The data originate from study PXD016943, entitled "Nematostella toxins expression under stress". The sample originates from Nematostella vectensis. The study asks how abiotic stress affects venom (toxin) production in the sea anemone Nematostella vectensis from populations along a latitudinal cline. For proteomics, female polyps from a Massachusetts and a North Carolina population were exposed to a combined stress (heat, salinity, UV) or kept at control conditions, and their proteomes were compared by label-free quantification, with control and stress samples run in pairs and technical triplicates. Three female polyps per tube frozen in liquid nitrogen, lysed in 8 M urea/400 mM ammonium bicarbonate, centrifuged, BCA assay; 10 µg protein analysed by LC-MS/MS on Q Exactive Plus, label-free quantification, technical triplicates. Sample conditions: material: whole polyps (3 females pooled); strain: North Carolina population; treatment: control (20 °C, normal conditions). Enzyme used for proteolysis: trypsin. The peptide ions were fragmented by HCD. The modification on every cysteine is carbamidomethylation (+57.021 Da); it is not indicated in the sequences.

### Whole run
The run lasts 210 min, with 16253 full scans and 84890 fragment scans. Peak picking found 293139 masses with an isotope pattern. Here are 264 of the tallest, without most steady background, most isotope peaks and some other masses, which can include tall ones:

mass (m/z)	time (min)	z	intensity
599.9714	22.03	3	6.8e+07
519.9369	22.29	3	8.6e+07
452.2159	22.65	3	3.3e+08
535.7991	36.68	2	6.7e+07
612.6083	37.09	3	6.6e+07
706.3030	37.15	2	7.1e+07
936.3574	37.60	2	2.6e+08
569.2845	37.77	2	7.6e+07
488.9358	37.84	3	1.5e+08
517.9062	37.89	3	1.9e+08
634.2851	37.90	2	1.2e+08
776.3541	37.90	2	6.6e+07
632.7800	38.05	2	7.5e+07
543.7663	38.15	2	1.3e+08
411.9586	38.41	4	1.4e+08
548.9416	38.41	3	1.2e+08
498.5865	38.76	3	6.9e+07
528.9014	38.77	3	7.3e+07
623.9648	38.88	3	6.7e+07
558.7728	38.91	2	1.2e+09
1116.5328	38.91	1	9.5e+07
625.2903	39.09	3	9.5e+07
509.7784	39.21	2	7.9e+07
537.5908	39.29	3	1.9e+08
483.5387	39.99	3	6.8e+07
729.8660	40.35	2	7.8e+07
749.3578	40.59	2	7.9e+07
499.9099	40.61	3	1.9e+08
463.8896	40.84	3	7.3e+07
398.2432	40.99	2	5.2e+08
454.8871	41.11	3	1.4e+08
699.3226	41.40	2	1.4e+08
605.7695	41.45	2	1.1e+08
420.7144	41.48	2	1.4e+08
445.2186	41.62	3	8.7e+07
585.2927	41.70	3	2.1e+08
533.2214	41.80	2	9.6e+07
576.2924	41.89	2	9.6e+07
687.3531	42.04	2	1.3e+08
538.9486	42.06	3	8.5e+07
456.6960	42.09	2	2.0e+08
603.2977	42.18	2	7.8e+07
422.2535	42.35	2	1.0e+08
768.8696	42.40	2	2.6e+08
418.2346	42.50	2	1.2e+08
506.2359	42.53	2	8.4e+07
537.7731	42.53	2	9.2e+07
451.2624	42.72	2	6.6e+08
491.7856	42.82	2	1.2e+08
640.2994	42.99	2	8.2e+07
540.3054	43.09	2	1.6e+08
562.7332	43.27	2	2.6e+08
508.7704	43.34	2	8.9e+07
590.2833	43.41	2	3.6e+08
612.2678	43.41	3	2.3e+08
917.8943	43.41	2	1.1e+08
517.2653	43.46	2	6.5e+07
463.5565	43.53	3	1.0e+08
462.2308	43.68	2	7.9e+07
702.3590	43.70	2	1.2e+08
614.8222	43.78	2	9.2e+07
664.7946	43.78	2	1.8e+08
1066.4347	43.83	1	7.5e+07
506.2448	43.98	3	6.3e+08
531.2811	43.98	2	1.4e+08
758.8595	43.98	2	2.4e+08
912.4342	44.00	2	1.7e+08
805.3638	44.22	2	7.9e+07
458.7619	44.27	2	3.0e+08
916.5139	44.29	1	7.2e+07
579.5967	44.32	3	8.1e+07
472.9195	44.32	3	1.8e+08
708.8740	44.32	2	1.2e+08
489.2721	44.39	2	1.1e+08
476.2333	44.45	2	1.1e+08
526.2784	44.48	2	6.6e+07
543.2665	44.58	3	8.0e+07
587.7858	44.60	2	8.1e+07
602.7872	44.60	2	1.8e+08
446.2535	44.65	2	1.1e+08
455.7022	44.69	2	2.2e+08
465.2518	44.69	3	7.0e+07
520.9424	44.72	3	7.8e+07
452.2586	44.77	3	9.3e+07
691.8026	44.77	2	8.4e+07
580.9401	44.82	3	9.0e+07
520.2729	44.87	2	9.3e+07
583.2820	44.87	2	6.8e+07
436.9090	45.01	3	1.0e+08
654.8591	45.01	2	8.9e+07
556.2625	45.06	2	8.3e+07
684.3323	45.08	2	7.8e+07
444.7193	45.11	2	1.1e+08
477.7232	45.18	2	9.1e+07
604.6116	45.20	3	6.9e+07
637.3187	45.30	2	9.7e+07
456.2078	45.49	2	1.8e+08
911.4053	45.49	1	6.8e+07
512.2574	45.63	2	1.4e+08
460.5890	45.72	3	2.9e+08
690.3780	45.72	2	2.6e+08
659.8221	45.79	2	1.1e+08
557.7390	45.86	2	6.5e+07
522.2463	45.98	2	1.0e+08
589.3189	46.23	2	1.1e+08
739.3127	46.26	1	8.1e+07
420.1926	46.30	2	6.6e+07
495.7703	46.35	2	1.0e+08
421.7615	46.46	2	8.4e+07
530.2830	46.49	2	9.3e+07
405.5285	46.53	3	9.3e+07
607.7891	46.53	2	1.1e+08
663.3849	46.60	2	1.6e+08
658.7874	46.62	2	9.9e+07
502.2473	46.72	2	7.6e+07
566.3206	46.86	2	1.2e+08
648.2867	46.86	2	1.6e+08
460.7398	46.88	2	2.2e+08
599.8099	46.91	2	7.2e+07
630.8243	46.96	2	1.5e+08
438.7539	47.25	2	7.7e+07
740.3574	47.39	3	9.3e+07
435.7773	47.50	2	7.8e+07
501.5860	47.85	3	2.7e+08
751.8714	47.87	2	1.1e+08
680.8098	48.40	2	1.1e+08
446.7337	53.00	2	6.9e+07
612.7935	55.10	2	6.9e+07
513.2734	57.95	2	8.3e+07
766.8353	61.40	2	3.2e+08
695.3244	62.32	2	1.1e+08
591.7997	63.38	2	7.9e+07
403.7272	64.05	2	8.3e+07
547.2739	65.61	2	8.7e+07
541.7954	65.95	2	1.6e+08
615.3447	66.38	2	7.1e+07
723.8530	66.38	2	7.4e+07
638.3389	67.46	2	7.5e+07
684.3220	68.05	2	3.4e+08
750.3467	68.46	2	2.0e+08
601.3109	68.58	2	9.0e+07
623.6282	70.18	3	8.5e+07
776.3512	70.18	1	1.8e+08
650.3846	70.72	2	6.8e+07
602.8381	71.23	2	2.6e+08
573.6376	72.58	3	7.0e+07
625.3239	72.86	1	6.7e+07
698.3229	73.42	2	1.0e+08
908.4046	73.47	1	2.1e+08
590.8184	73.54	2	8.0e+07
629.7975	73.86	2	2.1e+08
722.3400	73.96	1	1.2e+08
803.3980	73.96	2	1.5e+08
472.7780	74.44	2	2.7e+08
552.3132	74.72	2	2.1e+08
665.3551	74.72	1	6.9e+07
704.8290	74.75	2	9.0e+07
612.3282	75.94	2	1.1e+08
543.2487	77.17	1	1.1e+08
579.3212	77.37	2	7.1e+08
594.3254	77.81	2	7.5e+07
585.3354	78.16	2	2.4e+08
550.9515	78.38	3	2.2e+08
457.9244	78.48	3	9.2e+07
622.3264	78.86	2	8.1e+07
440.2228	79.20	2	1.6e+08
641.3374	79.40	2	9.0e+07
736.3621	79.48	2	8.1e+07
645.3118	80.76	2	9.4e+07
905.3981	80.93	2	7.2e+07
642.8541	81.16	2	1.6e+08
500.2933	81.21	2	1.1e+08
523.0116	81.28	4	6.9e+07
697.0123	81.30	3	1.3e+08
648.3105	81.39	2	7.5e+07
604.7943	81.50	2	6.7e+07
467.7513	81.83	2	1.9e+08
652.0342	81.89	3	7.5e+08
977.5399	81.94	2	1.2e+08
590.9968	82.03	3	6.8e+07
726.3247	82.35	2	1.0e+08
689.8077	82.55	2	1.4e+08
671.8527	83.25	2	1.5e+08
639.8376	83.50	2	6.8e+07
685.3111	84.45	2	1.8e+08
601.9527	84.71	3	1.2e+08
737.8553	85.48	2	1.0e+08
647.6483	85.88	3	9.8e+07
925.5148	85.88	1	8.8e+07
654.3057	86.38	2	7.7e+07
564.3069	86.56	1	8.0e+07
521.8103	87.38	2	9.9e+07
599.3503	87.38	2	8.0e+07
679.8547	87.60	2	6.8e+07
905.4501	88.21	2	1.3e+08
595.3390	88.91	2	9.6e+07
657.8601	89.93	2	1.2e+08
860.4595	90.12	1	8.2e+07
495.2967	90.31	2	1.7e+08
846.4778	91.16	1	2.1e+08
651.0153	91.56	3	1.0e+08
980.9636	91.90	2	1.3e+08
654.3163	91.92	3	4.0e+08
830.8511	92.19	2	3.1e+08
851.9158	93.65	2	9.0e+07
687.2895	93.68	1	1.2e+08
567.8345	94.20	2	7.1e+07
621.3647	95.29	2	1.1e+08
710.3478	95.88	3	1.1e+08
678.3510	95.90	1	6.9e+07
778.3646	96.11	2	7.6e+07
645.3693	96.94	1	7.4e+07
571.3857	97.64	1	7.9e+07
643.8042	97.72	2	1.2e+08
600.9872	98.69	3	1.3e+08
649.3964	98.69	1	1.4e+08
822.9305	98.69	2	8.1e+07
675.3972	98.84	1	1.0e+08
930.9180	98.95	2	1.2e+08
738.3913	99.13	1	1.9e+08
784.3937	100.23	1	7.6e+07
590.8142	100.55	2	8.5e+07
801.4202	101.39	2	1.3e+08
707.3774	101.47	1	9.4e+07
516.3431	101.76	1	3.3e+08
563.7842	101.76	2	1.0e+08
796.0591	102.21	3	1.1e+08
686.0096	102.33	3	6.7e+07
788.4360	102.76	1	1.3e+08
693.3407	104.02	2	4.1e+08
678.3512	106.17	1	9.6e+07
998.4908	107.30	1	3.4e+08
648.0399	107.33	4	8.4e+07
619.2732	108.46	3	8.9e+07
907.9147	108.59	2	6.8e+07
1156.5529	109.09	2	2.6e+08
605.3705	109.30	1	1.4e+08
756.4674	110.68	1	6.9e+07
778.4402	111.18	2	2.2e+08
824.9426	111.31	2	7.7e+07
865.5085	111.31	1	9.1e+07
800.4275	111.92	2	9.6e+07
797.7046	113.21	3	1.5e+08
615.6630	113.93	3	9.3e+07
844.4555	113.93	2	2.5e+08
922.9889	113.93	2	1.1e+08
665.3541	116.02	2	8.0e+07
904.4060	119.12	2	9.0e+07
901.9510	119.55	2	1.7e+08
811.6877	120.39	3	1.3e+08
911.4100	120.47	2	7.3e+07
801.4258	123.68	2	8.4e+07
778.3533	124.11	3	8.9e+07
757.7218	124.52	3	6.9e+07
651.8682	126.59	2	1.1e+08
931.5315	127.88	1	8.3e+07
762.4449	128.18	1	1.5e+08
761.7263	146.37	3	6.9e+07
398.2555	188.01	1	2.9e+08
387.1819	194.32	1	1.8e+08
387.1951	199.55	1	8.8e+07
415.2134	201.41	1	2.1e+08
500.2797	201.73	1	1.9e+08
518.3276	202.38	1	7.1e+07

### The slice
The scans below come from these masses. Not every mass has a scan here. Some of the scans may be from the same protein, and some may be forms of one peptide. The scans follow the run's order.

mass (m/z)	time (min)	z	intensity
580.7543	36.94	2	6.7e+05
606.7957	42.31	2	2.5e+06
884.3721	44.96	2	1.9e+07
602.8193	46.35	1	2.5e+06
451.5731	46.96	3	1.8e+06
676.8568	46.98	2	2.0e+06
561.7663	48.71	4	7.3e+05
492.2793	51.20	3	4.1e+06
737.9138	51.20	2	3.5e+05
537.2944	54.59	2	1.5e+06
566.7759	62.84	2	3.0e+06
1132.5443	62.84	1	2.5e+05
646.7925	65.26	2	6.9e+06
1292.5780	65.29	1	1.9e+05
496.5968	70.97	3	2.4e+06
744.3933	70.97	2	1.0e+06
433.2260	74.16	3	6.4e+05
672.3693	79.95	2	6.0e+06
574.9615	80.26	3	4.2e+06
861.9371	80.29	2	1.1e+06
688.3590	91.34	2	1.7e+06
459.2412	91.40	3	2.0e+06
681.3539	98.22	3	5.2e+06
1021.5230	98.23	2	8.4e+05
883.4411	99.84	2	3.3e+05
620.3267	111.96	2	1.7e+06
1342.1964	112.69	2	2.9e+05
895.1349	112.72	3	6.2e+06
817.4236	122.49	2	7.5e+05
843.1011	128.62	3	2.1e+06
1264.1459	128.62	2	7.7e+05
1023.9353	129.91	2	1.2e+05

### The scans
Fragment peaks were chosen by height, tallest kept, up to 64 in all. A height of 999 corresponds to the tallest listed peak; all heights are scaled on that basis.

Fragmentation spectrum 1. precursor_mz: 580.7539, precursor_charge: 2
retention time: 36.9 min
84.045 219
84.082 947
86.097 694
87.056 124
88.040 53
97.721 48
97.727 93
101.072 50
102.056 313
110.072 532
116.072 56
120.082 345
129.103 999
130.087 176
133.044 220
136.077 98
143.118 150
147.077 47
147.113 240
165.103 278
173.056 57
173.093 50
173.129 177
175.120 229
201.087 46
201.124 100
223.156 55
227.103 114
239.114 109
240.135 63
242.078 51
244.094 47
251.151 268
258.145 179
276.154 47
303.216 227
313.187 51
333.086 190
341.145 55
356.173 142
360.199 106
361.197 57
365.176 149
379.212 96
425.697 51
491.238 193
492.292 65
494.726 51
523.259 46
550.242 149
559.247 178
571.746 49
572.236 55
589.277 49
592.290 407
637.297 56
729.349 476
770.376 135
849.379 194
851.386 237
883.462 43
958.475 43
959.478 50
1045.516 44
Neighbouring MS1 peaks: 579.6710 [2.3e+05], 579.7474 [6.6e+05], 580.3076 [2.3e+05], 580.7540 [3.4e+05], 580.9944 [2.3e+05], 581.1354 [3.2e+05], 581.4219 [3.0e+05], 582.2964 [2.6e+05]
Call: (carb)-ECVHTMGQR (prob. 85%)
Protein: Aspartate aminotransferase (NEMVEDRAFT_v1g246662, A7SPW2)
Assigned peaks: y1 175.120 | y3 360.199 | y4 491.238 | y5 592.290 | y6 729.349 | y6^2 365.176 | y8^2 494.726 | b1 173.056 | b2 333.086 | y6-18^2 356.173 | precursor-18^2 571.746 | precursor-17^2 572.236 | imm. E-18 84.045 | imm. Q 101.072 | imm. E 102.056 | imm. H 110.072 | imm. C(cam) 133.044

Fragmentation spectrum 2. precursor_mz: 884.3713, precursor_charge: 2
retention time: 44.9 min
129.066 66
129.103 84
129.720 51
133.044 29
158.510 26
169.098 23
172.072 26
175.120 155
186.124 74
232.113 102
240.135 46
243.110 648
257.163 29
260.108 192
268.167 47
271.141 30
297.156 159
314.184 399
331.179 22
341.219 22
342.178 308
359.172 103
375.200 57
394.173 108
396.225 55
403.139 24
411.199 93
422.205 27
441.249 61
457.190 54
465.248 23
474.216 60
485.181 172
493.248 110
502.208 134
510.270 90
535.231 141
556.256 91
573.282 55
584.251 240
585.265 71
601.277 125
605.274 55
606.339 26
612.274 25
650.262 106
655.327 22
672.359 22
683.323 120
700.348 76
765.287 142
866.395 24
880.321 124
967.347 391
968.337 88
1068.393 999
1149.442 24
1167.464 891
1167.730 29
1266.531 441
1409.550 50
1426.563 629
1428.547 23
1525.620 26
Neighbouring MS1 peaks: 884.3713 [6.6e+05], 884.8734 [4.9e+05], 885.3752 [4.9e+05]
Call: AGNVCVVTSDDDCAER (prob. 99%)
Protein: Aspartate aminotransferase (NEMVEDRAFT_v1g246662, A7SPW2)
Assigned peaks: y1 175.120 | y3 375.200 | y4 535.231 | y5 650.262 | y6 765.287 | y7 880.321 | y8 967.347 | y9 1068.393 | y10 1167.464 | y11 1266.531 | y12 1426.563 | y13 1525.620 | b2 129.066 | b3 243.110 | b4 342.178 | b5 502.208 | b6 601.277 | b7 700.348 | y10-18 1149.442 | b5-17 485.181 | b6-17 584.251 | b7-17 683.323 | a4 314.184 | a5 474.216 | a6 573.282 | internal-GN 172.072 | internal-VC-28 232.113 | internal-VC 260.108 | internal-GNV 271.141 | imm. C(cam) 133.044

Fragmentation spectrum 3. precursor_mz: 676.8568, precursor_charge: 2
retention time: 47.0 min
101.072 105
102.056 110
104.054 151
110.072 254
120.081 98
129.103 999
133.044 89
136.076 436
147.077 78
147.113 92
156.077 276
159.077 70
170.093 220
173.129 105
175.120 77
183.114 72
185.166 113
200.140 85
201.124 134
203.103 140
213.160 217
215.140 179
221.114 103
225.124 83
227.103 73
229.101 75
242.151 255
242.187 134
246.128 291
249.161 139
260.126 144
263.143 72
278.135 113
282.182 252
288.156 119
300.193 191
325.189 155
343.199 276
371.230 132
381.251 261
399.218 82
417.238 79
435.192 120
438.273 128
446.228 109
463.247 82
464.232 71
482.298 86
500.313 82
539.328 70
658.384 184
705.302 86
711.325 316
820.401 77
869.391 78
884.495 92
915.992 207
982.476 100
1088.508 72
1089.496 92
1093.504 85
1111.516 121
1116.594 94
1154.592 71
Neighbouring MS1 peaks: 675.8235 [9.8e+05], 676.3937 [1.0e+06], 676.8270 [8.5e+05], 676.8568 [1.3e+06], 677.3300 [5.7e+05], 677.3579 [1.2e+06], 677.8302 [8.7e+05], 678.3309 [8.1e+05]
Call: LKELGTPGTWNH (prob. 85%)
Protein: Aspartate aminotransferase (NEMVEDRAFT_v1g246662, A7SPW2)
Assigned peaks: y1 156.077 | y6 711.325 | y8 869.391 | y9 982.476 | y10 1111.516 | b2 242.187 | b3 371.230 | y10-18 1093.504 | imm. E 102.056 | imm. H 110.072

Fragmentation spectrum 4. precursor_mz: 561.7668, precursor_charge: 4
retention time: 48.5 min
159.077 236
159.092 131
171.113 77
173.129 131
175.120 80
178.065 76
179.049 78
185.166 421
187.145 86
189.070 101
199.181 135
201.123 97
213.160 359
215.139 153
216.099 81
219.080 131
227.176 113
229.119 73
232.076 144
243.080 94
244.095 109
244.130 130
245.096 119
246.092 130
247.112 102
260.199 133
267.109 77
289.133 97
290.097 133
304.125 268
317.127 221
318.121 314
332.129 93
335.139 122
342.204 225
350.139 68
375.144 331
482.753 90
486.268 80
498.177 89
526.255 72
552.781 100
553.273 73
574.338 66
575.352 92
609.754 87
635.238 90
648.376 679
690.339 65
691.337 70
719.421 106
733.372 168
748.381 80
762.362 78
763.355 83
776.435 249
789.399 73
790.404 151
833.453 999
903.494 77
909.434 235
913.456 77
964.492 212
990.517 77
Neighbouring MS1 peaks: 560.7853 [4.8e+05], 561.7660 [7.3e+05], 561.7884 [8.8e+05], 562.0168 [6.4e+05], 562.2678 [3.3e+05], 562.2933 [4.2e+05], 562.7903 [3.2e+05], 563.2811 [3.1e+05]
Call: HECAHNPTGVDLSHDQWIK (prob. 99%)
Protein: Aspartate aminotransferase (NEMVEDRAFT_v1g246662, A7SPW2)
Assigned peaks: y2 260.199 | y4 574.338 | y7 913.456 | y13^2 748.381 | b2 267.109 | b4 498.177 | b5 635.238 | b5^2 318.121 | b6^2 375.144 | b11^2 609.754 | y12-17^2 691.337 | imm. W 159.092

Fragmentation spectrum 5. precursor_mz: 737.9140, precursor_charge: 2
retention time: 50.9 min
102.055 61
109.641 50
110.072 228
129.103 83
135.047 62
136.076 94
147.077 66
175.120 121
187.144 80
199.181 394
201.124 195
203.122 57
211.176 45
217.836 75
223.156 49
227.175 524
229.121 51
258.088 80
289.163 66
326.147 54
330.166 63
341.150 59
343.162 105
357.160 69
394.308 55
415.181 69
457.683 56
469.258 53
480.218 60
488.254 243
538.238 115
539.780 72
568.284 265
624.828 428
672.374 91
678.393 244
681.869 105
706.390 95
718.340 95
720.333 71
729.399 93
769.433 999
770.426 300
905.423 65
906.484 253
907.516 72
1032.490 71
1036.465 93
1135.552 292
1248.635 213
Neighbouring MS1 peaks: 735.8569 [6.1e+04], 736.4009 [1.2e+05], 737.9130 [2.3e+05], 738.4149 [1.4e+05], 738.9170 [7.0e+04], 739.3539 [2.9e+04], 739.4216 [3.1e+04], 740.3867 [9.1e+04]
Call: LLLGGDHPAIAQNR (prob. 99%)
Protein: Aspartate aminotransferase (NEMVEDRAFT_v1g246662, A7SPW2)
Assigned peaks: y1 175.120 | y2 289.163 | y4 488.254 | y6 672.374 | y7 769.433 | y8 906.484 | y10^2 539.780 | y11 1135.552 | y11^2 568.284 | y12 1248.635 | y12^2 624.828 | b2 227.175 | b7 706.390 | a2 199.181 | a7 678.393 | precursor-17^2 729.399 | internal-LGGD 343.162 | imm. H 110.072

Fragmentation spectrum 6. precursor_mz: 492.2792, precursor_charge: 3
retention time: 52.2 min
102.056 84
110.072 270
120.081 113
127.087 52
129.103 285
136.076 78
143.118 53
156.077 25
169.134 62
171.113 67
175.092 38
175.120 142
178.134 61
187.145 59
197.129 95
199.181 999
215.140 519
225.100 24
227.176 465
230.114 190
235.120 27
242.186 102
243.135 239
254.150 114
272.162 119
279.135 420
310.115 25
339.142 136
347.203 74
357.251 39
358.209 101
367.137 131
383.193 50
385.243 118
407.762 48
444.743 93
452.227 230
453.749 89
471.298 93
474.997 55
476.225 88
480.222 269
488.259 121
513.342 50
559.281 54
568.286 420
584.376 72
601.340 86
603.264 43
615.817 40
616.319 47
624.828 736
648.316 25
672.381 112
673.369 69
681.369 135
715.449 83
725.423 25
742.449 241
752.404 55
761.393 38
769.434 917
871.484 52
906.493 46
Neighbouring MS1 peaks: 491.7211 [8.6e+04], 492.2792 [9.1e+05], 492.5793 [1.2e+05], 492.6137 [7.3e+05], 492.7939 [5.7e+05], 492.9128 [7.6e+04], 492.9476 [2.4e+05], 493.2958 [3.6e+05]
Same neutral mass as scan 5, at another charge. Recurring here: scan 5's b2, y1, y4, y6, y7, y8, y11^2 and y12^2.
Call: LLLGGDHPAIAQNR (prob. 99%)
Protein: Aspartate aminotransferase (NEMVEDRAFT_v1g246662, A7SPW2)
Assigned peaks: y1 175.120 | y4 488.259 | y5 601.340 | y6 672.381 | y7 769.434 | y8 906.493 | y8^2 453.749 | y11^2 568.286 | y12^2 624.828 | y13^2 681.369 | b2 227.176 | y7-17 752.404 | y11-18^2 559.281 | y12-18^2 615.817 | y12-17^2 616.319 | a2 199.181 | internal-LG-28 143.118 | internal-LG 171.113 | internal-HP 235.120 | internal-GDH 310.115 | internal-GGDH 367.137 | imm. H 110.072

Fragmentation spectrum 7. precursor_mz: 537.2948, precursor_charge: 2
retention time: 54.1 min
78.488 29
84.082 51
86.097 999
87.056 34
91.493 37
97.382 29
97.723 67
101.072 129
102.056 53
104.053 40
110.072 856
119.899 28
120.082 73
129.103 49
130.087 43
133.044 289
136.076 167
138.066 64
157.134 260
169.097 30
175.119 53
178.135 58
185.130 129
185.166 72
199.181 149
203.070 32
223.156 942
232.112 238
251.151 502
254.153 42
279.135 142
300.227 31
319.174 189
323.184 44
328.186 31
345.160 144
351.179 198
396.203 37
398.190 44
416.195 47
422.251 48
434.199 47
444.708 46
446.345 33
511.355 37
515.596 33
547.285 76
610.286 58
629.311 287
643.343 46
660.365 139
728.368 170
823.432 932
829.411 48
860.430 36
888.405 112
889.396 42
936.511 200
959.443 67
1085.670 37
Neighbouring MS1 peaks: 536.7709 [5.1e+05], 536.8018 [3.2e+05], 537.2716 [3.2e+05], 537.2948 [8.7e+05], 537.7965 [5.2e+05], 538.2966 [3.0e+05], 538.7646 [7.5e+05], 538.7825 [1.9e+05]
Call: HIYLLDSGR (prob. 99%)
Protein: Aspartate aminotransferase (NEMVEDRAFT_v1g246662, A7SPW2)
Assigned peaks: y1 175.119 | y3 319.174 | y4 434.199 | y5 547.285 | y6 660.365 | y7 823.432 | y8 936.511 | b2 251.151 | y4-18 416.195 | y6-17 643.343 | b3-18 396.203 | a2 223.156 | imm. L/I 86.097 | imm. H 110.072 | imm. Y 136.076

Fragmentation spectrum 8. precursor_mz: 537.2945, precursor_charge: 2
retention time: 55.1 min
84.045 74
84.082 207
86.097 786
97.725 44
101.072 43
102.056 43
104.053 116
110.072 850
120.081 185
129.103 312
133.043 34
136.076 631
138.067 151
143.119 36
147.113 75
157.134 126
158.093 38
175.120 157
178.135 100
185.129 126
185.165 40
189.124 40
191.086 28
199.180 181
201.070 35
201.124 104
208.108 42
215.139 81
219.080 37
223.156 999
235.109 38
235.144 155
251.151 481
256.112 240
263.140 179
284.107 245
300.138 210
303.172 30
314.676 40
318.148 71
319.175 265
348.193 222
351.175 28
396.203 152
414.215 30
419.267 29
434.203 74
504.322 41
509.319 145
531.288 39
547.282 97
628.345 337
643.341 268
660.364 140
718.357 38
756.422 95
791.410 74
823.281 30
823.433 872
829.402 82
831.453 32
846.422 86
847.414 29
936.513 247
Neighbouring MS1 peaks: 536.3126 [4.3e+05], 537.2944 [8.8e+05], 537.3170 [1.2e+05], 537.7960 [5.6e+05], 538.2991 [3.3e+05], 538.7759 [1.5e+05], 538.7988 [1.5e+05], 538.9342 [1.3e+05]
Same precursor as scan 7. The peaks in common include that scan's b2, y1, y3, y4, y5, y6, y7 and y8.
Call: HIYLLDSGR (prob. 99%)
Protein: Aspartate aminotransferase (NEMVEDRAFT_v1g246662, A7SPW2)
Assigned peaks: y1 175.120 | y3 319.175 | y4 434.203 | y5 547.282 | y6 660.364 | y7 823.433 | y8 936.513 | b2 251.151 | b3 414.215 | y1-17 158.093 | y6-17 643.341 | b3-18 396.203 | a2 223.156 | imm. L/I 86.097 | imm. H 110.072 | imm. Y 136.076

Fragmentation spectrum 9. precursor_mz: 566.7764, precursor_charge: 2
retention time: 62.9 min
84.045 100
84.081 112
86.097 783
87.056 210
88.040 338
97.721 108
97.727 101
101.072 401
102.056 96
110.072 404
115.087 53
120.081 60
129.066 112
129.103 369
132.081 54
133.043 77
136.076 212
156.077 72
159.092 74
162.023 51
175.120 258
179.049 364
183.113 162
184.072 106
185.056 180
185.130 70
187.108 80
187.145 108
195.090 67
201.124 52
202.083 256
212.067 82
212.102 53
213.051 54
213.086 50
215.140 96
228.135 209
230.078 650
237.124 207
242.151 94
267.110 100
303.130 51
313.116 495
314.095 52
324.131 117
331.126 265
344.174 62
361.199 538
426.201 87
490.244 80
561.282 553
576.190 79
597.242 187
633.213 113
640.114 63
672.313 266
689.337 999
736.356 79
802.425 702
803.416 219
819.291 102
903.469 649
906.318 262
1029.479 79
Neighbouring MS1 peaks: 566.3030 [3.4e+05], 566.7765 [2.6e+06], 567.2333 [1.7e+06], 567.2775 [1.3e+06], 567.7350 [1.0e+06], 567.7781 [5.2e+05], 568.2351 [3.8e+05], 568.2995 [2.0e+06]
Call: NDTLQAEWR (prob. 99%)
Protein: Aspartate aminotransferase (NEMVEDRAFT_v1g246662, A7SPW2)
Assigned peaks: y1 175.120 | y2 361.199 | y3 490.244 | y4 561.282 | y5 689.337 | y6 802.425 | y7 903.469 | b2 230.078 | b3 331.126 | y2-17 344.174 | y5-17 672.313 | b2-18 212.067 | b2-17 213.051 | b3-18 313.116 | b3-17 314.095 | b4-18 426.201 | a1 87.056 | a2 202.083 | a3 303.130 | internal-TL-28 187.145 | internal-TL 215.140 | internal-LQ 242.151 | imm. E-18 84.045 | imm. L/I 86.097 | imm. D 88.040 | imm. Q 101.072 | imm. E 102.056 | imm. W 159.092

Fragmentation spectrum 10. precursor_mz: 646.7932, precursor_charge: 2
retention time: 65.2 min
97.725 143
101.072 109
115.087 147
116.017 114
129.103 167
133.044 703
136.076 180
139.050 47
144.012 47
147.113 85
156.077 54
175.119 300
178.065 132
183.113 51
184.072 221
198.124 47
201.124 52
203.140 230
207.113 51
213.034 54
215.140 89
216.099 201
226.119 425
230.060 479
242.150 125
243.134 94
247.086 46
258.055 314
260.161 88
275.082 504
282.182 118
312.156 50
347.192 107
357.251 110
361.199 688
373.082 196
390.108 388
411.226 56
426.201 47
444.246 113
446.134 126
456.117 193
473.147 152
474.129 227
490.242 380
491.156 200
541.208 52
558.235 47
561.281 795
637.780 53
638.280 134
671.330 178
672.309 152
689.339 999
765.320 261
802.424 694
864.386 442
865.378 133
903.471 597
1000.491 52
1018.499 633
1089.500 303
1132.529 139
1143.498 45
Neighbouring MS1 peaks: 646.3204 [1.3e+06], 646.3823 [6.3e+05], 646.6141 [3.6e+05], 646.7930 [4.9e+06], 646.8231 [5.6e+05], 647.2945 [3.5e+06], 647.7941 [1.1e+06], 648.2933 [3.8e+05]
Compared with scan 9, this peptide measures about 160.03 Da heavier. Shared peaks include scan 9's y1, y2, y3, y4, y5, y6 and y7. Moved by the same mass: scan 9's b2 to 390.108 (b3 here), b3 to 491.156 (b4 here).
Call: CNDTLQAEWR (prob. 99%)
Protein: Aspartate aminotransferase (NEMVEDRAFT_v1g246662, A7SPW2)
Assigned peaks: y1 175.119 | y2 361.199 | y3 490.242 | y4 561.281 | y5 689.339 | y6 802.424 | y7 903.471 | y8 1018.499 | b2 275.082 | b3 390.108 | b4 491.156 | y5-18 671.330 | y5-17 672.309 | y8-18 1000.491 | b2-17 258.055 | b3-17 373.082 | b4-18 473.147 | b4-17 474.129 | a1 133.044 | a2 247.086 | precursor-18^2 637.780 | precursor-17^2 638.280 | internal-TL 215.140 | internal-LQ 242.150 | imm. Q 101.072

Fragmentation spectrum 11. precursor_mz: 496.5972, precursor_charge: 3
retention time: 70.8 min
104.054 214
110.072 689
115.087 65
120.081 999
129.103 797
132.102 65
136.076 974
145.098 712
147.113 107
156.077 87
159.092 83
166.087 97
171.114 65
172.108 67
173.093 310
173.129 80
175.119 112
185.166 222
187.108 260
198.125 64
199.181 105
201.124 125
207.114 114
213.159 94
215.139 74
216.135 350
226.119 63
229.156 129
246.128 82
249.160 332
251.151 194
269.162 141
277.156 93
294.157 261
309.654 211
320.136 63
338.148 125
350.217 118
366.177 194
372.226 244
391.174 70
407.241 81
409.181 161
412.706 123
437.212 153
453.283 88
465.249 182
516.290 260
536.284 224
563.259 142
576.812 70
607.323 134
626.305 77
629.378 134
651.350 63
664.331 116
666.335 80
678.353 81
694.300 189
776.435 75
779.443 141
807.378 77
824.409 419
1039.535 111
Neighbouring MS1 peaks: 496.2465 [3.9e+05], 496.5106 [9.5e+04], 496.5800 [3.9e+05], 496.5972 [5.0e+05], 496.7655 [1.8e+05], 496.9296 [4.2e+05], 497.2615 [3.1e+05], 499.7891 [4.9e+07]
Call: TAYISKPTWGNHL (prob. 99%)
Protein: Aspartate aminotransferase (NEMVEDRAFT_v1g246662, A7SPW2)
Assigned peaks: y1 132.102 | y2 269.162 | y5 626.305 | y7 824.409 | y7^2 412.706 | y9 1039.535 | y10^2 576.812 | b2 173.093 | y2-18 251.151 | y3-17 366.177 | y7-17 807.378 | a2 145.098 | imm. H 110.072 | imm. Y 136.076 | imm. W 159.092

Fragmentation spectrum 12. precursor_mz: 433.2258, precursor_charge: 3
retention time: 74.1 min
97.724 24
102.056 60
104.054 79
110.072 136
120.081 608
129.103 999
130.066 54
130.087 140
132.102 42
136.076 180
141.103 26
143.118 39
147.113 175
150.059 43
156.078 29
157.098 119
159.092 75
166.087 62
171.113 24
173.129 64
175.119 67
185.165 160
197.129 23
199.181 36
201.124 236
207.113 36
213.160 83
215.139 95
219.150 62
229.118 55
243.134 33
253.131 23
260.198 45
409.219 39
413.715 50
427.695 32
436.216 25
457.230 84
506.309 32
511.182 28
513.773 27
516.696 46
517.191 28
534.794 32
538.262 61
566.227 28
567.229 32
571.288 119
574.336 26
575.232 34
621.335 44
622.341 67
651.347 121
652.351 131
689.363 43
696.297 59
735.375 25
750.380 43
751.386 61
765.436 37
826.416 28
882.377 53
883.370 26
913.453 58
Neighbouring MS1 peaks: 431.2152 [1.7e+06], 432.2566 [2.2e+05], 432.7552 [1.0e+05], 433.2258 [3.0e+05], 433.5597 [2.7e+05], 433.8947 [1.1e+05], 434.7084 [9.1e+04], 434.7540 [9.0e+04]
Relative to scan 4, the neutral mass is about 946.38 Da lighter. Shared peaks include scan 4's y2, y4 and y7.
Call: GVDLSHDQWIK (prob. 99%)
Protein: Aspartate aminotransferase (NEMVEDRAFT_v1g246662, A7SPW2)
Assigned peaks: y1 147.113 | y2 260.198 | y4 574.336 | y5 689.363 | y6 826.416 | y6^2 413.715 | y7 913.453 | y7^2 457.230 | y8^2 513.773 | y9^2 571.288 | b2 157.098 | y1-17 130.087 | a2 129.103 | internal-HDQW 567.229 | imm. H 110.072 | imm. W 159.092

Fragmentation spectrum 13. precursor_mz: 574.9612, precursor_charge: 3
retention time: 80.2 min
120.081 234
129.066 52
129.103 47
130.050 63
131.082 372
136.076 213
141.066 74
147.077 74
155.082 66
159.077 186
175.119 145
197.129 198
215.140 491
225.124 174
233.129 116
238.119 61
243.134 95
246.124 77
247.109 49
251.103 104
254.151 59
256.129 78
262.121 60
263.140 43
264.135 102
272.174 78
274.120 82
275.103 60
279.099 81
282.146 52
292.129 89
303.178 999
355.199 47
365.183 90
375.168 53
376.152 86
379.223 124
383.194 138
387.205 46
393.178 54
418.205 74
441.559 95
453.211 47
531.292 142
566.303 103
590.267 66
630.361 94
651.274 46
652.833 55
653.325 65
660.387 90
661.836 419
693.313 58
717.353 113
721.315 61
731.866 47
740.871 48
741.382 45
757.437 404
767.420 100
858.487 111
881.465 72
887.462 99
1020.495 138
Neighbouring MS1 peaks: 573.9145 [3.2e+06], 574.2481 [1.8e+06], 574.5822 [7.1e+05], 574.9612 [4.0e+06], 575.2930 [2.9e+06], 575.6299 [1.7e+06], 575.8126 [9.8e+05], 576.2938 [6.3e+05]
Call: ELGTPGTWNHVIDQR (prob. 99%)
Protein: Aspartate aminotransferase (NEMVEDRAFT_v1g246662, A7SPW2)
Assigned peaks: y1 175.119 | y2 303.178 | y3 418.205 | y4 531.292 | y5 630.361 | y6 767.420 | y7 881.465 | y11^2 661.836 | y13^2 740.871 | b2 243.134 | y11-18^2 652.833 | y13-18^2 731.866 | b2-18 225.124 | b3-18 282.146 | b4-18 383.194 | a2 215.140 | internal-GT-28 131.082 | internal-GT-18 141.066 | internal-PG 155.082 | internal-GT 159.077 | internal-GTP-18 238.119 | internal-GTP 256.129 | internal-PGTWNH 693.313

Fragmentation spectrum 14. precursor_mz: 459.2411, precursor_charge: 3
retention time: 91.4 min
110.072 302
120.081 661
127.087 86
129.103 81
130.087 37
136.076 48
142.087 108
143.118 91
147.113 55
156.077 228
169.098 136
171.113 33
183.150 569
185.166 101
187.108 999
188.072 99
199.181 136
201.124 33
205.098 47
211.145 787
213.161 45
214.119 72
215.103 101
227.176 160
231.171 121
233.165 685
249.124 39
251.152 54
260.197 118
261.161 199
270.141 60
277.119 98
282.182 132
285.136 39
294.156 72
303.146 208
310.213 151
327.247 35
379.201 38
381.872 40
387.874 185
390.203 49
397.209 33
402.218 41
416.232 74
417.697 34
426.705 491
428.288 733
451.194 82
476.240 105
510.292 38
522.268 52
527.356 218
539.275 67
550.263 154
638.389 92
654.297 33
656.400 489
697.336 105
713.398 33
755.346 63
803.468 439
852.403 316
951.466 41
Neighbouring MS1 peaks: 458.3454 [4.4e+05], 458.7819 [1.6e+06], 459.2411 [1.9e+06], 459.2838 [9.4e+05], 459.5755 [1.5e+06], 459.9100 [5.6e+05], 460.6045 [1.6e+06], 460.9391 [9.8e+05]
Call: DVPLVPTDHVFH (prob. 99%)
Protein: Aspartate aminotransferase (NEMVEDRAFT_v1g246662, A7SPW2)
Assigned peaks: y1 156.077 | y2 303.146 | y3 402.218 | y4 539.275 | y4^2 270.141 | y5 654.297 | y6 755.346 | y7 852.403 | y7^2 426.705 | y8 951.466 | y8^2 476.240 | y10^3 387.874 | b2 215.103 | y2-18 285.136 | y7-18^2 417.697 | a2 187.108 | internal-VPL 310.213 | internal-PTDH 451.194 | internal-PTDHV 550.263 | internal-PTDHVF 697.336 | imm. H 110.072 | imm. F 120.081

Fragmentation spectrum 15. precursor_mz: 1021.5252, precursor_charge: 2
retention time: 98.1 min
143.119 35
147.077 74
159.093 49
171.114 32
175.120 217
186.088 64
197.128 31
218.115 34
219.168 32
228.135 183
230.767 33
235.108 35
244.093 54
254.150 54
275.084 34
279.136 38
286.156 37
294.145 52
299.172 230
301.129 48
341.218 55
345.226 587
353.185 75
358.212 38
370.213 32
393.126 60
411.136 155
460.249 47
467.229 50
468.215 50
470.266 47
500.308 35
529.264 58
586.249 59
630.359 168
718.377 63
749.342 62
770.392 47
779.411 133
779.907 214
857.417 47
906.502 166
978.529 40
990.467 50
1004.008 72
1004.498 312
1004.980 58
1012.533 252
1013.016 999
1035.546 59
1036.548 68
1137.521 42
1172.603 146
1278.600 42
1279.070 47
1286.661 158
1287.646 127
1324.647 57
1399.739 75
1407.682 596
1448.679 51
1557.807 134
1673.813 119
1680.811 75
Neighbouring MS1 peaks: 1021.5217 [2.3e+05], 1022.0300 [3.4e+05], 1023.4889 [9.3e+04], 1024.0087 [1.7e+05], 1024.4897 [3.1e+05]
Call: QGIADGTLNHEYLGIDGLR (prob. 99%)
Protein: Aspartate aminotransferase (NEMVEDRAFT_v1g246662, A7SPW2)
Assigned peaks: y1 175.120 | y3 345.226 | y4 460.249 | y6 630.359 | y8 906.502 | y9 1035.546 | y10 1172.603 | y11 1286.661 | y12 1399.739 | y14 1557.807 | y14^2 779.411 | b2 186.088 | b3 299.172 | b4 370.213 | y14-18^2 770.392 | b4-17 353.185 | b5-18 467.229 | b5-17 468.215 | b10-17 990.467 | b16-17 1680.811 | precursor-18^2 1012.533 | precursor-17^2 1013.016 | internal-GI-28 143.119 | internal-GI 171.114 | internal-LN 228.135 | internal-ADG 244.093 | y14^2 13C 779.907 | y9 13C 1036.548

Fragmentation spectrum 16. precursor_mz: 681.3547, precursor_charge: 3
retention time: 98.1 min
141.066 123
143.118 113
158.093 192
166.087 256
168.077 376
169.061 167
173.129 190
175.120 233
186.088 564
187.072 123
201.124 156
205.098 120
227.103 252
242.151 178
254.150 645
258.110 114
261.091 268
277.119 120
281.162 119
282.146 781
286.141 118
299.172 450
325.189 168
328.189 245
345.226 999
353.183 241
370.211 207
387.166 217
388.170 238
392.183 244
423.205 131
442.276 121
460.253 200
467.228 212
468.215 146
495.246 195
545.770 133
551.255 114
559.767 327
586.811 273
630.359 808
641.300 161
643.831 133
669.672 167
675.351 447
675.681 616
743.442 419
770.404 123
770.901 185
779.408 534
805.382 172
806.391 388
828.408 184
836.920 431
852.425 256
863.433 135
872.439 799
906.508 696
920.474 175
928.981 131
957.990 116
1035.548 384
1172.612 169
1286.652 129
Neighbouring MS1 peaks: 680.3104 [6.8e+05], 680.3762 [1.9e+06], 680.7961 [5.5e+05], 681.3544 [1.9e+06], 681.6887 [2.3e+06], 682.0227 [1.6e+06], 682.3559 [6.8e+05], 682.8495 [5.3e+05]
The same neutral mass as scan 15, in a different charge state and at about the same time. The peaks in common include scan 15's y3, y4, y6, y8, y9, y10, y11 and y14^2.
Call: QGIADGTLNHEYLGIDGLR (prob. 99%)
Protein: Aspartate aminotransferase (NEMVEDRAFT_v1g246662, A7SPW2)
Assigned peaks: y1 175.120 | y3 345.226 | y4 460.253 | y6 630.359 | y7 743.442 | y8 906.508 | y9 1035.548 | y10 1172.612 | y10^2 586.811 | y11 1286.652 | y11^2 643.831 | y14^2 779.408 | y15^2 836.920 | y16^2 872.439 | y17^2 928.981 | b2 186.088 | b3 299.172 | b4 370.211 | y14-18^2 770.404 | y14-17^2 770.901 | y15-17^2 828.408 | y16-18^2 863.433 | y17-17^2 920.474 | b2-18 168.077 | b2-17 169.061 | b3-18 281.162 | b3-17 282.146 | b4-17 353.183 | b5-18 467.228 | b5-17 468.215 | b9-18 852.425 | b10-18^2 495.246 | b11-18^2 559.767 | b12-18^2 641.300 | a2 158.093 | precursor-18^3 675.351 | precursor-17^3 675.681 | internal-AD 187.072 | internal-GIA 242.151 | internal-GID 286.141

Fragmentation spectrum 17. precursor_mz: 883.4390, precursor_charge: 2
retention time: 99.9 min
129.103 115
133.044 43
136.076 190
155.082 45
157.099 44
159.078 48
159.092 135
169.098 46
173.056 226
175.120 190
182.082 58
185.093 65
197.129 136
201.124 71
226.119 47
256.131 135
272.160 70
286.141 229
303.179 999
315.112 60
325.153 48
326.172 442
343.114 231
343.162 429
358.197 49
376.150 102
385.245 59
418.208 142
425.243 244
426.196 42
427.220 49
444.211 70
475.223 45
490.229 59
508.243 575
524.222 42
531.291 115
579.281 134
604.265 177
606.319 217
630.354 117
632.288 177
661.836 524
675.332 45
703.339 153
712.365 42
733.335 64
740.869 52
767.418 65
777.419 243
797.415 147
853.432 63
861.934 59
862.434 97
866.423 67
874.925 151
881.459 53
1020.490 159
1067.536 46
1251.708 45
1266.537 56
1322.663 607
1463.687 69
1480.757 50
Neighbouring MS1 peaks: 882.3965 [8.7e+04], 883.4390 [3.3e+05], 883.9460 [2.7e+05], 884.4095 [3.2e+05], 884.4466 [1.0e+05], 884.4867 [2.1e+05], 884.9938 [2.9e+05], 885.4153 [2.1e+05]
Compared with scan 13, this peptide measures about 43.00 Da heavier. Recurring here: scan 13's y2, y3, y4, y5, y6, y7, y11^2 and y13^2. Shifted by that mass: scan 13's b2 to 286.141.
Call: (carb)-ELGTPGTWNHVIDQR (prob. 85%)
Protein: Aspartate aminotransferase (NEMVEDRAFT_v1g246662, A7SPW2)
Assigned peaks: y1 175.120 | y2 303.179 | y3 418.208 | y4 531.291 | y5 630.354 | y6 767.418 | y7 881.459 | y8 1067.536 | y11 1322.663 | y11^2 661.836 | y12^2 712.365 | y13 1480.757 | y13^2 740.869 | y14^2 797.415 | b1 173.056 | b2 286.141 | b3 343.162 | b4 444.211 | b13 1463.687 | b3-18 325.153 | b4-18 426.196 | precursor-17^2 874.925 | internal-PG 155.082 | internal-GT 159.078 | internal-GTP 256.131 | internal-LGT 272.160 | imm. W 159.092

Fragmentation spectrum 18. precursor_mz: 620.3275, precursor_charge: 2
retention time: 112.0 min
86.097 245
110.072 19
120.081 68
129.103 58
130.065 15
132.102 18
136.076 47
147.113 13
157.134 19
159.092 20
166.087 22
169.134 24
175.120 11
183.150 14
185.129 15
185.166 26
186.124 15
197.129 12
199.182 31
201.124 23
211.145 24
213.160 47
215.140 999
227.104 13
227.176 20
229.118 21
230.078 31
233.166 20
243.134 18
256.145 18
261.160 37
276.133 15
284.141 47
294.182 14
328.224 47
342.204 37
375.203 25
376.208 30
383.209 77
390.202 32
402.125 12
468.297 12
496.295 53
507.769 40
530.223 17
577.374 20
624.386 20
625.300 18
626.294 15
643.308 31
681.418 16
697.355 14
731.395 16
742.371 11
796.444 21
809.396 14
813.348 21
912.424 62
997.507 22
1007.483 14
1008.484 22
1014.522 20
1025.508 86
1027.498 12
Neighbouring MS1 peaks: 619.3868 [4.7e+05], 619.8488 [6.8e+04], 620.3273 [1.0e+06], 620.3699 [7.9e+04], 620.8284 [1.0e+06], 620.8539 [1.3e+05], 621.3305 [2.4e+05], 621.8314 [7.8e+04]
Call: DNDGKPWVLPV (prob. 99%)
Protein: Aspartate aminotransferase (NEMVEDRAFT_v1g246662, A7SPW2)
Assigned peaks: y2 215.140 | y3 328.224 | b2 230.078 | b4 402.125 | b5 530.223 | b7 813.348 | b8 912.424 | b9 1025.508 | y2-18 197.129 | b9-17 1008.484 | a9 997.507 | internal-LP-28 183.150 | internal-VL-28 185.166 | internal-GK 186.124 | internal-LP 211.145 | internal-VL 213.160 | internal-PW-28 256.145 | internal-PW 284.141 | internal-PWV 383.209 | internal-PWVL 496.295 | imm. L/I 86.097 | imm. W 159.092

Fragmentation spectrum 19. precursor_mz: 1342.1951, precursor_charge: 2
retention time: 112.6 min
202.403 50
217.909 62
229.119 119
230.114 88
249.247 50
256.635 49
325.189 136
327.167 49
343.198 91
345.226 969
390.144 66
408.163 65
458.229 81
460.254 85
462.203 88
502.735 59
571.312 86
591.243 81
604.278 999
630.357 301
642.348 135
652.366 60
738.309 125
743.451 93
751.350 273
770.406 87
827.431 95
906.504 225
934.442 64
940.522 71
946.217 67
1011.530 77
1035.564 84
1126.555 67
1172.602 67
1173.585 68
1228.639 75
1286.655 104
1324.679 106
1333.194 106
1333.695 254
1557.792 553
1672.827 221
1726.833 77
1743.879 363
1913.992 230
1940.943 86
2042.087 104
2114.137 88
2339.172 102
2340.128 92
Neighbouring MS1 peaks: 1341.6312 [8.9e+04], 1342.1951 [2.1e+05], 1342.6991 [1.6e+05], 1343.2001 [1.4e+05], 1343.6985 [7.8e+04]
Compared with scan 16, this peptide measures about 641.33 Da heavier. Shared peaks include that scan's y3, y4, y6, y7, y8, y9, y10 and y11. Shifted by that mass: scan 16's b2 to 827.431 (b8 here), b3 to 940.522 (b9 here), b4 to 1011.530 (b10 here).
Call: VETQLAQGIADGTLNHEYLGIDGLR (prob. 99%)
Protein: Aspartate aminotransferase (NEMVEDRAFT_v1g246662, A7SPW2)
Assigned peaks: y3 345.226 | y4 460.254 | y6 630.357 | y7 743.451 | y8 906.504 | y9 1035.564 | y10 1172.602 | y11 1286.655 | y14 1557.792 | y15 1672.827 | y16 1743.879 | y18 1913.992 | b2 229.119 | b4 458.229 | b5 571.312 | b6 642.348 | b7 770.406 | b8 827.431 | b9 940.522 | b10 1011.530 | b11 1126.555 | b18 1940.943 | b22 2339.172 | y16-17 1726.833 | precursor-18^2 1333.194 | precursor-17^2 1333.695 | internal-TQ 230.114 | internal-TQL-18 325.189 | internal-TQL 343.198

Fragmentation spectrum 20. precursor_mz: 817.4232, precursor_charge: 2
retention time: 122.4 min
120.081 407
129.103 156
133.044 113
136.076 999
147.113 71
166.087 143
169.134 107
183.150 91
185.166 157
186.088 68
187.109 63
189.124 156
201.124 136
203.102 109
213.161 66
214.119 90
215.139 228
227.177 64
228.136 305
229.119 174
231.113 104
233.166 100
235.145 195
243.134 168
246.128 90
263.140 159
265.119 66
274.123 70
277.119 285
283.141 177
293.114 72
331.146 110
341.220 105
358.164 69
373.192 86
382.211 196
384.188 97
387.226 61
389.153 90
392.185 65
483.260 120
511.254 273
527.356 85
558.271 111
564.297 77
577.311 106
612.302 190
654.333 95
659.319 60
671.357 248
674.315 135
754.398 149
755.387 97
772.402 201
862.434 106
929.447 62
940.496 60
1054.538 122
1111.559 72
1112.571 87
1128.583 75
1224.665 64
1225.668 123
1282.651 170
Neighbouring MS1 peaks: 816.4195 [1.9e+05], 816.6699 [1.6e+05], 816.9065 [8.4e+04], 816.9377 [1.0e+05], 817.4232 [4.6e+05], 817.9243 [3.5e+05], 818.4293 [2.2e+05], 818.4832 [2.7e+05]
Call: INICGLTPANVEYVA (prob. 99%)
Protein: Aspartate aminotransferase (NEMVEDRAFT_v1g246662, A7SPW2)
Assigned peaks: y2 189.124 | y8 862.434 | b2 228.136 | b3 341.220 | b5 558.271 | b6 671.357 | b7 772.402 | b9 940.496 | b10 1054.538 | b12 1282.651 | b6-17 654.333 | b7-18 754.398 | internal-PAN 283.141 | internal-ICG 331.146 | internal-PANV 382.211 | internal-TPAN 384.188 | internal-VEY 392.185 | internal-PANVE 511.254 | internal-PANVEY 674.315 | imm. C(cam) 133.044 | imm. Y 136.076

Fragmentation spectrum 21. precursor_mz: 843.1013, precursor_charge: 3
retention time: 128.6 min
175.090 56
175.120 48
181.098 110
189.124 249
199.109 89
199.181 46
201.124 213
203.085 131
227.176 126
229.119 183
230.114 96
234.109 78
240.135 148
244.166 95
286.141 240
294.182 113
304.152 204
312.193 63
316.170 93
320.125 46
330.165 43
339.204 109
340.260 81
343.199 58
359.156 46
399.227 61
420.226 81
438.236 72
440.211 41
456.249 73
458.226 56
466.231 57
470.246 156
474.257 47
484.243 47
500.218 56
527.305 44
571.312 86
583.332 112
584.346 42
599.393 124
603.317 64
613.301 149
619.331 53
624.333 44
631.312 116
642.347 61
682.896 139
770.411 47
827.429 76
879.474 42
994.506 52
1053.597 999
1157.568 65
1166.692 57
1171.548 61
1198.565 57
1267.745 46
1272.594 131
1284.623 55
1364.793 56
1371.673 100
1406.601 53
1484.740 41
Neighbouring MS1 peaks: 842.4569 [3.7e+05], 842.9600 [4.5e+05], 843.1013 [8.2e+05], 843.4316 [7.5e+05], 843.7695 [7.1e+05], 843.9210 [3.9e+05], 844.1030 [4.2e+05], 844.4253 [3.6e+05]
Against scan 19, the neutral mass is about 156.09 Da lighter. Recurring here: that scan's b2, b4, b5, b6, b7 and b8. Shifted by that mass: that scan's y4 to 304.152 (y3 here), y6 to 474.257 (y5 here).
Call: VETQLAQGIADGTLNHEYLGIDGL (prob. 90%)
Protein: Aspartate aminotransferase (NEMVEDRAFT_v1g246662, A7SPW2)
Assigned peaks: y2 189.124 | y3 304.152 | y5 474.257 | b2 229.119 | b3 330.165 | b4 458.226 | b5 571.312 | b6 642.347 | b7 770.411 | b8 827.429 | y3-18 286.141 | y4-18 399.227 | y5-18 456.249 | b4-18 440.211 | b6-18 624.333 | a2 201.124 | internal-TQL 343.199 | internal-ETQ 359.156

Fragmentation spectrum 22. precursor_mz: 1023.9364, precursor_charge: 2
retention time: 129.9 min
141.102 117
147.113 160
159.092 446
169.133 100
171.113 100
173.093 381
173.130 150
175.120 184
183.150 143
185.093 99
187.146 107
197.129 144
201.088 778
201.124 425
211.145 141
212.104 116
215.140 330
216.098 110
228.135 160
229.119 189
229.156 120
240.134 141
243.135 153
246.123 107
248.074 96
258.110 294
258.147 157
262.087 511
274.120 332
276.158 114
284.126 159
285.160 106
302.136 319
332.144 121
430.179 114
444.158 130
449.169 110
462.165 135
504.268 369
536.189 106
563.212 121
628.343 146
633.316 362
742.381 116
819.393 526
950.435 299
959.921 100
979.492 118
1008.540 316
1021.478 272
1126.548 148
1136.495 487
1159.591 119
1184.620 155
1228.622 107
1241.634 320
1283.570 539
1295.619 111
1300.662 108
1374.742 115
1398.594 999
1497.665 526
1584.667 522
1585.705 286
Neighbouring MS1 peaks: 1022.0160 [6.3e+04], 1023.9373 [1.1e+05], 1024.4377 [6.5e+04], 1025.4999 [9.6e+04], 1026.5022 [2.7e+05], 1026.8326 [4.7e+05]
Call: AETCSVDFDAMWEDLEK at M+1 (prob. 99%)
Protein: Aspartate aminotransferase (NEMVEDRAFT_v1g246662, A7SPW2)
Assigned peaks: y1 147.113 | y2 276.158 | y4 504.268 | y5 633.316 | y6 819.393 | y7 950.435 | y8 1021.478 | y9 1136.495 | y10 1283.570 | y11 1398.594 | y12 1497.665 | b2 201.088 | b3 302.136 | b4 462.165 | y2-18 258.147 | b3-18 284.126 | b4-18 444.158 | a2 173.093 | internal-DL-28 201.124 | internal-LE-28 215.140 | internal-DL 229.119 | internal-LE 243.135 | internal-TC 262.087 | internal-DFDA 449.169 | imm. W 159.092

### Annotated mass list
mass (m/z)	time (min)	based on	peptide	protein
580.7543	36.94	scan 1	(carb)-ECVHTMGQR	Aspartate aminotransferase (A7SPW2)
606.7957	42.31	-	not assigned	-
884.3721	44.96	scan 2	AGNVCVVTSDDDCAER	Aspartate aminotransferase (A7SPW2)
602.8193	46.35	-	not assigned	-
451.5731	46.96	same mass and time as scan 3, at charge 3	LKELGTPGTWNH	Aspartate aminotransferase (A7SPW2)
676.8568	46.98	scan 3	LKELGTPGTWNH	Aspartate aminotransferase (A7SPW2)
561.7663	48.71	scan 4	HECAHNPTGVDLSHDQWIK	Aspartate aminotransferase (A7SPW2)
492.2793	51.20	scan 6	LLLGGDHPAIAQNR	Aspartate aminotransferase (A7SPW2)
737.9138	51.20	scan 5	LLLGGDHPAIAQNR	Aspartate aminotransferase (A7SPW2)
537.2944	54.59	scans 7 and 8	HIYLLDSGR	Aspartate aminotransferase (A7SPW2)
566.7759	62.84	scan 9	NDTLQAEWR	Aspartate aminotransferase (A7SPW2)
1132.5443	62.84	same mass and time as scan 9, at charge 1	NDTLQAEWR	Aspartate aminotransferase (A7SPW2)
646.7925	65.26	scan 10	CNDTLQAEWR	Aspartate aminotransferase (A7SPW2)
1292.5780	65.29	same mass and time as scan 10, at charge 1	CNDTLQAEWR	Aspartate aminotransferase (A7SPW2)
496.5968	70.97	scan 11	TAYISKPTWGNHL	Aspartate aminotransferase (A7SPW2)
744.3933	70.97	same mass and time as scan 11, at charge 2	TAYISKPTWGNHL	Aspartate aminotransferase (A7SPW2)
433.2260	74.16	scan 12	GVDLSHDQWIK	Aspartate aminotransferase (A7SPW2)
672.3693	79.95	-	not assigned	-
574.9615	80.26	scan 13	ELGTPGTWNHVIDQR	Aspartate aminotransferase (A7SPW2)
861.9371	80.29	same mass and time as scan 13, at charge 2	ELGTPGTWNHVIDQR	Aspartate aminotransferase (A7SPW2)
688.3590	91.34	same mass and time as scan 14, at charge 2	DVPLVPTDHVFH	Aspartate aminotransferase (A7SPW2)
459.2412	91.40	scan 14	DVPLVPTDHVFH	Aspartate aminotransferase (A7SPW2)
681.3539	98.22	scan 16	QGIADGTLNHEYLGIDGLR	Aspartate aminotransferase (A7SPW2)
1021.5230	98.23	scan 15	QGIADGTLNHEYLGIDGLR	Aspartate aminotransferase (A7SPW2)
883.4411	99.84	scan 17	(carb)-ELGTPGTWNHVIDQR	Aspartate aminotransferase (A7SPW2)
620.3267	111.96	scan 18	DNDGKPWVLPV	Aspartate aminotransferase (A7SPW2)
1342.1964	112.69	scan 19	VETQLAQGIADGTLNHEYLGIDGLR	Aspartate aminotransferase (A7SPW2)
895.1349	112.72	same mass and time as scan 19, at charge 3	VETQLAQGIADGTLNHEYLGIDGLR	Aspartate aminotransferase (A7SPW2)
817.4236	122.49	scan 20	INICGLTPANVEYVA	Aspartate aminotransferase (A7SPW2)
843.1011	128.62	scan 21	VETQLAQGIADGTLNHEYLGIDGL	Aspartate aminotransferase (A7SPW2)
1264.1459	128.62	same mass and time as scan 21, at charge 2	VETQLAQGIADGTLNHEYLGIDGL	Aspartate aminotransferase (A7SPW2)
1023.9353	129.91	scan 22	AETCSVDFDAMWEDLEK at M+1	Aspartate aminotransferase (A7SPW2)

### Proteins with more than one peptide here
- Scans 1, 2, 3, 4, 5, 6, 7, 8, 9, 10, 11, 12, 13, 14, 15, 16, 17, 18, 19, 20, 21 and 22: 18 peptides of Aspartate aminotransferase (NEMVEDRAFT_v1g246662, A7SPW2). These scans cover residues 9-20, 43-53, 57-81, 90-103, 131-143, 162-178, 188-206, 266-281, 310-328, 340-356 and 377-400 of its 413 residues.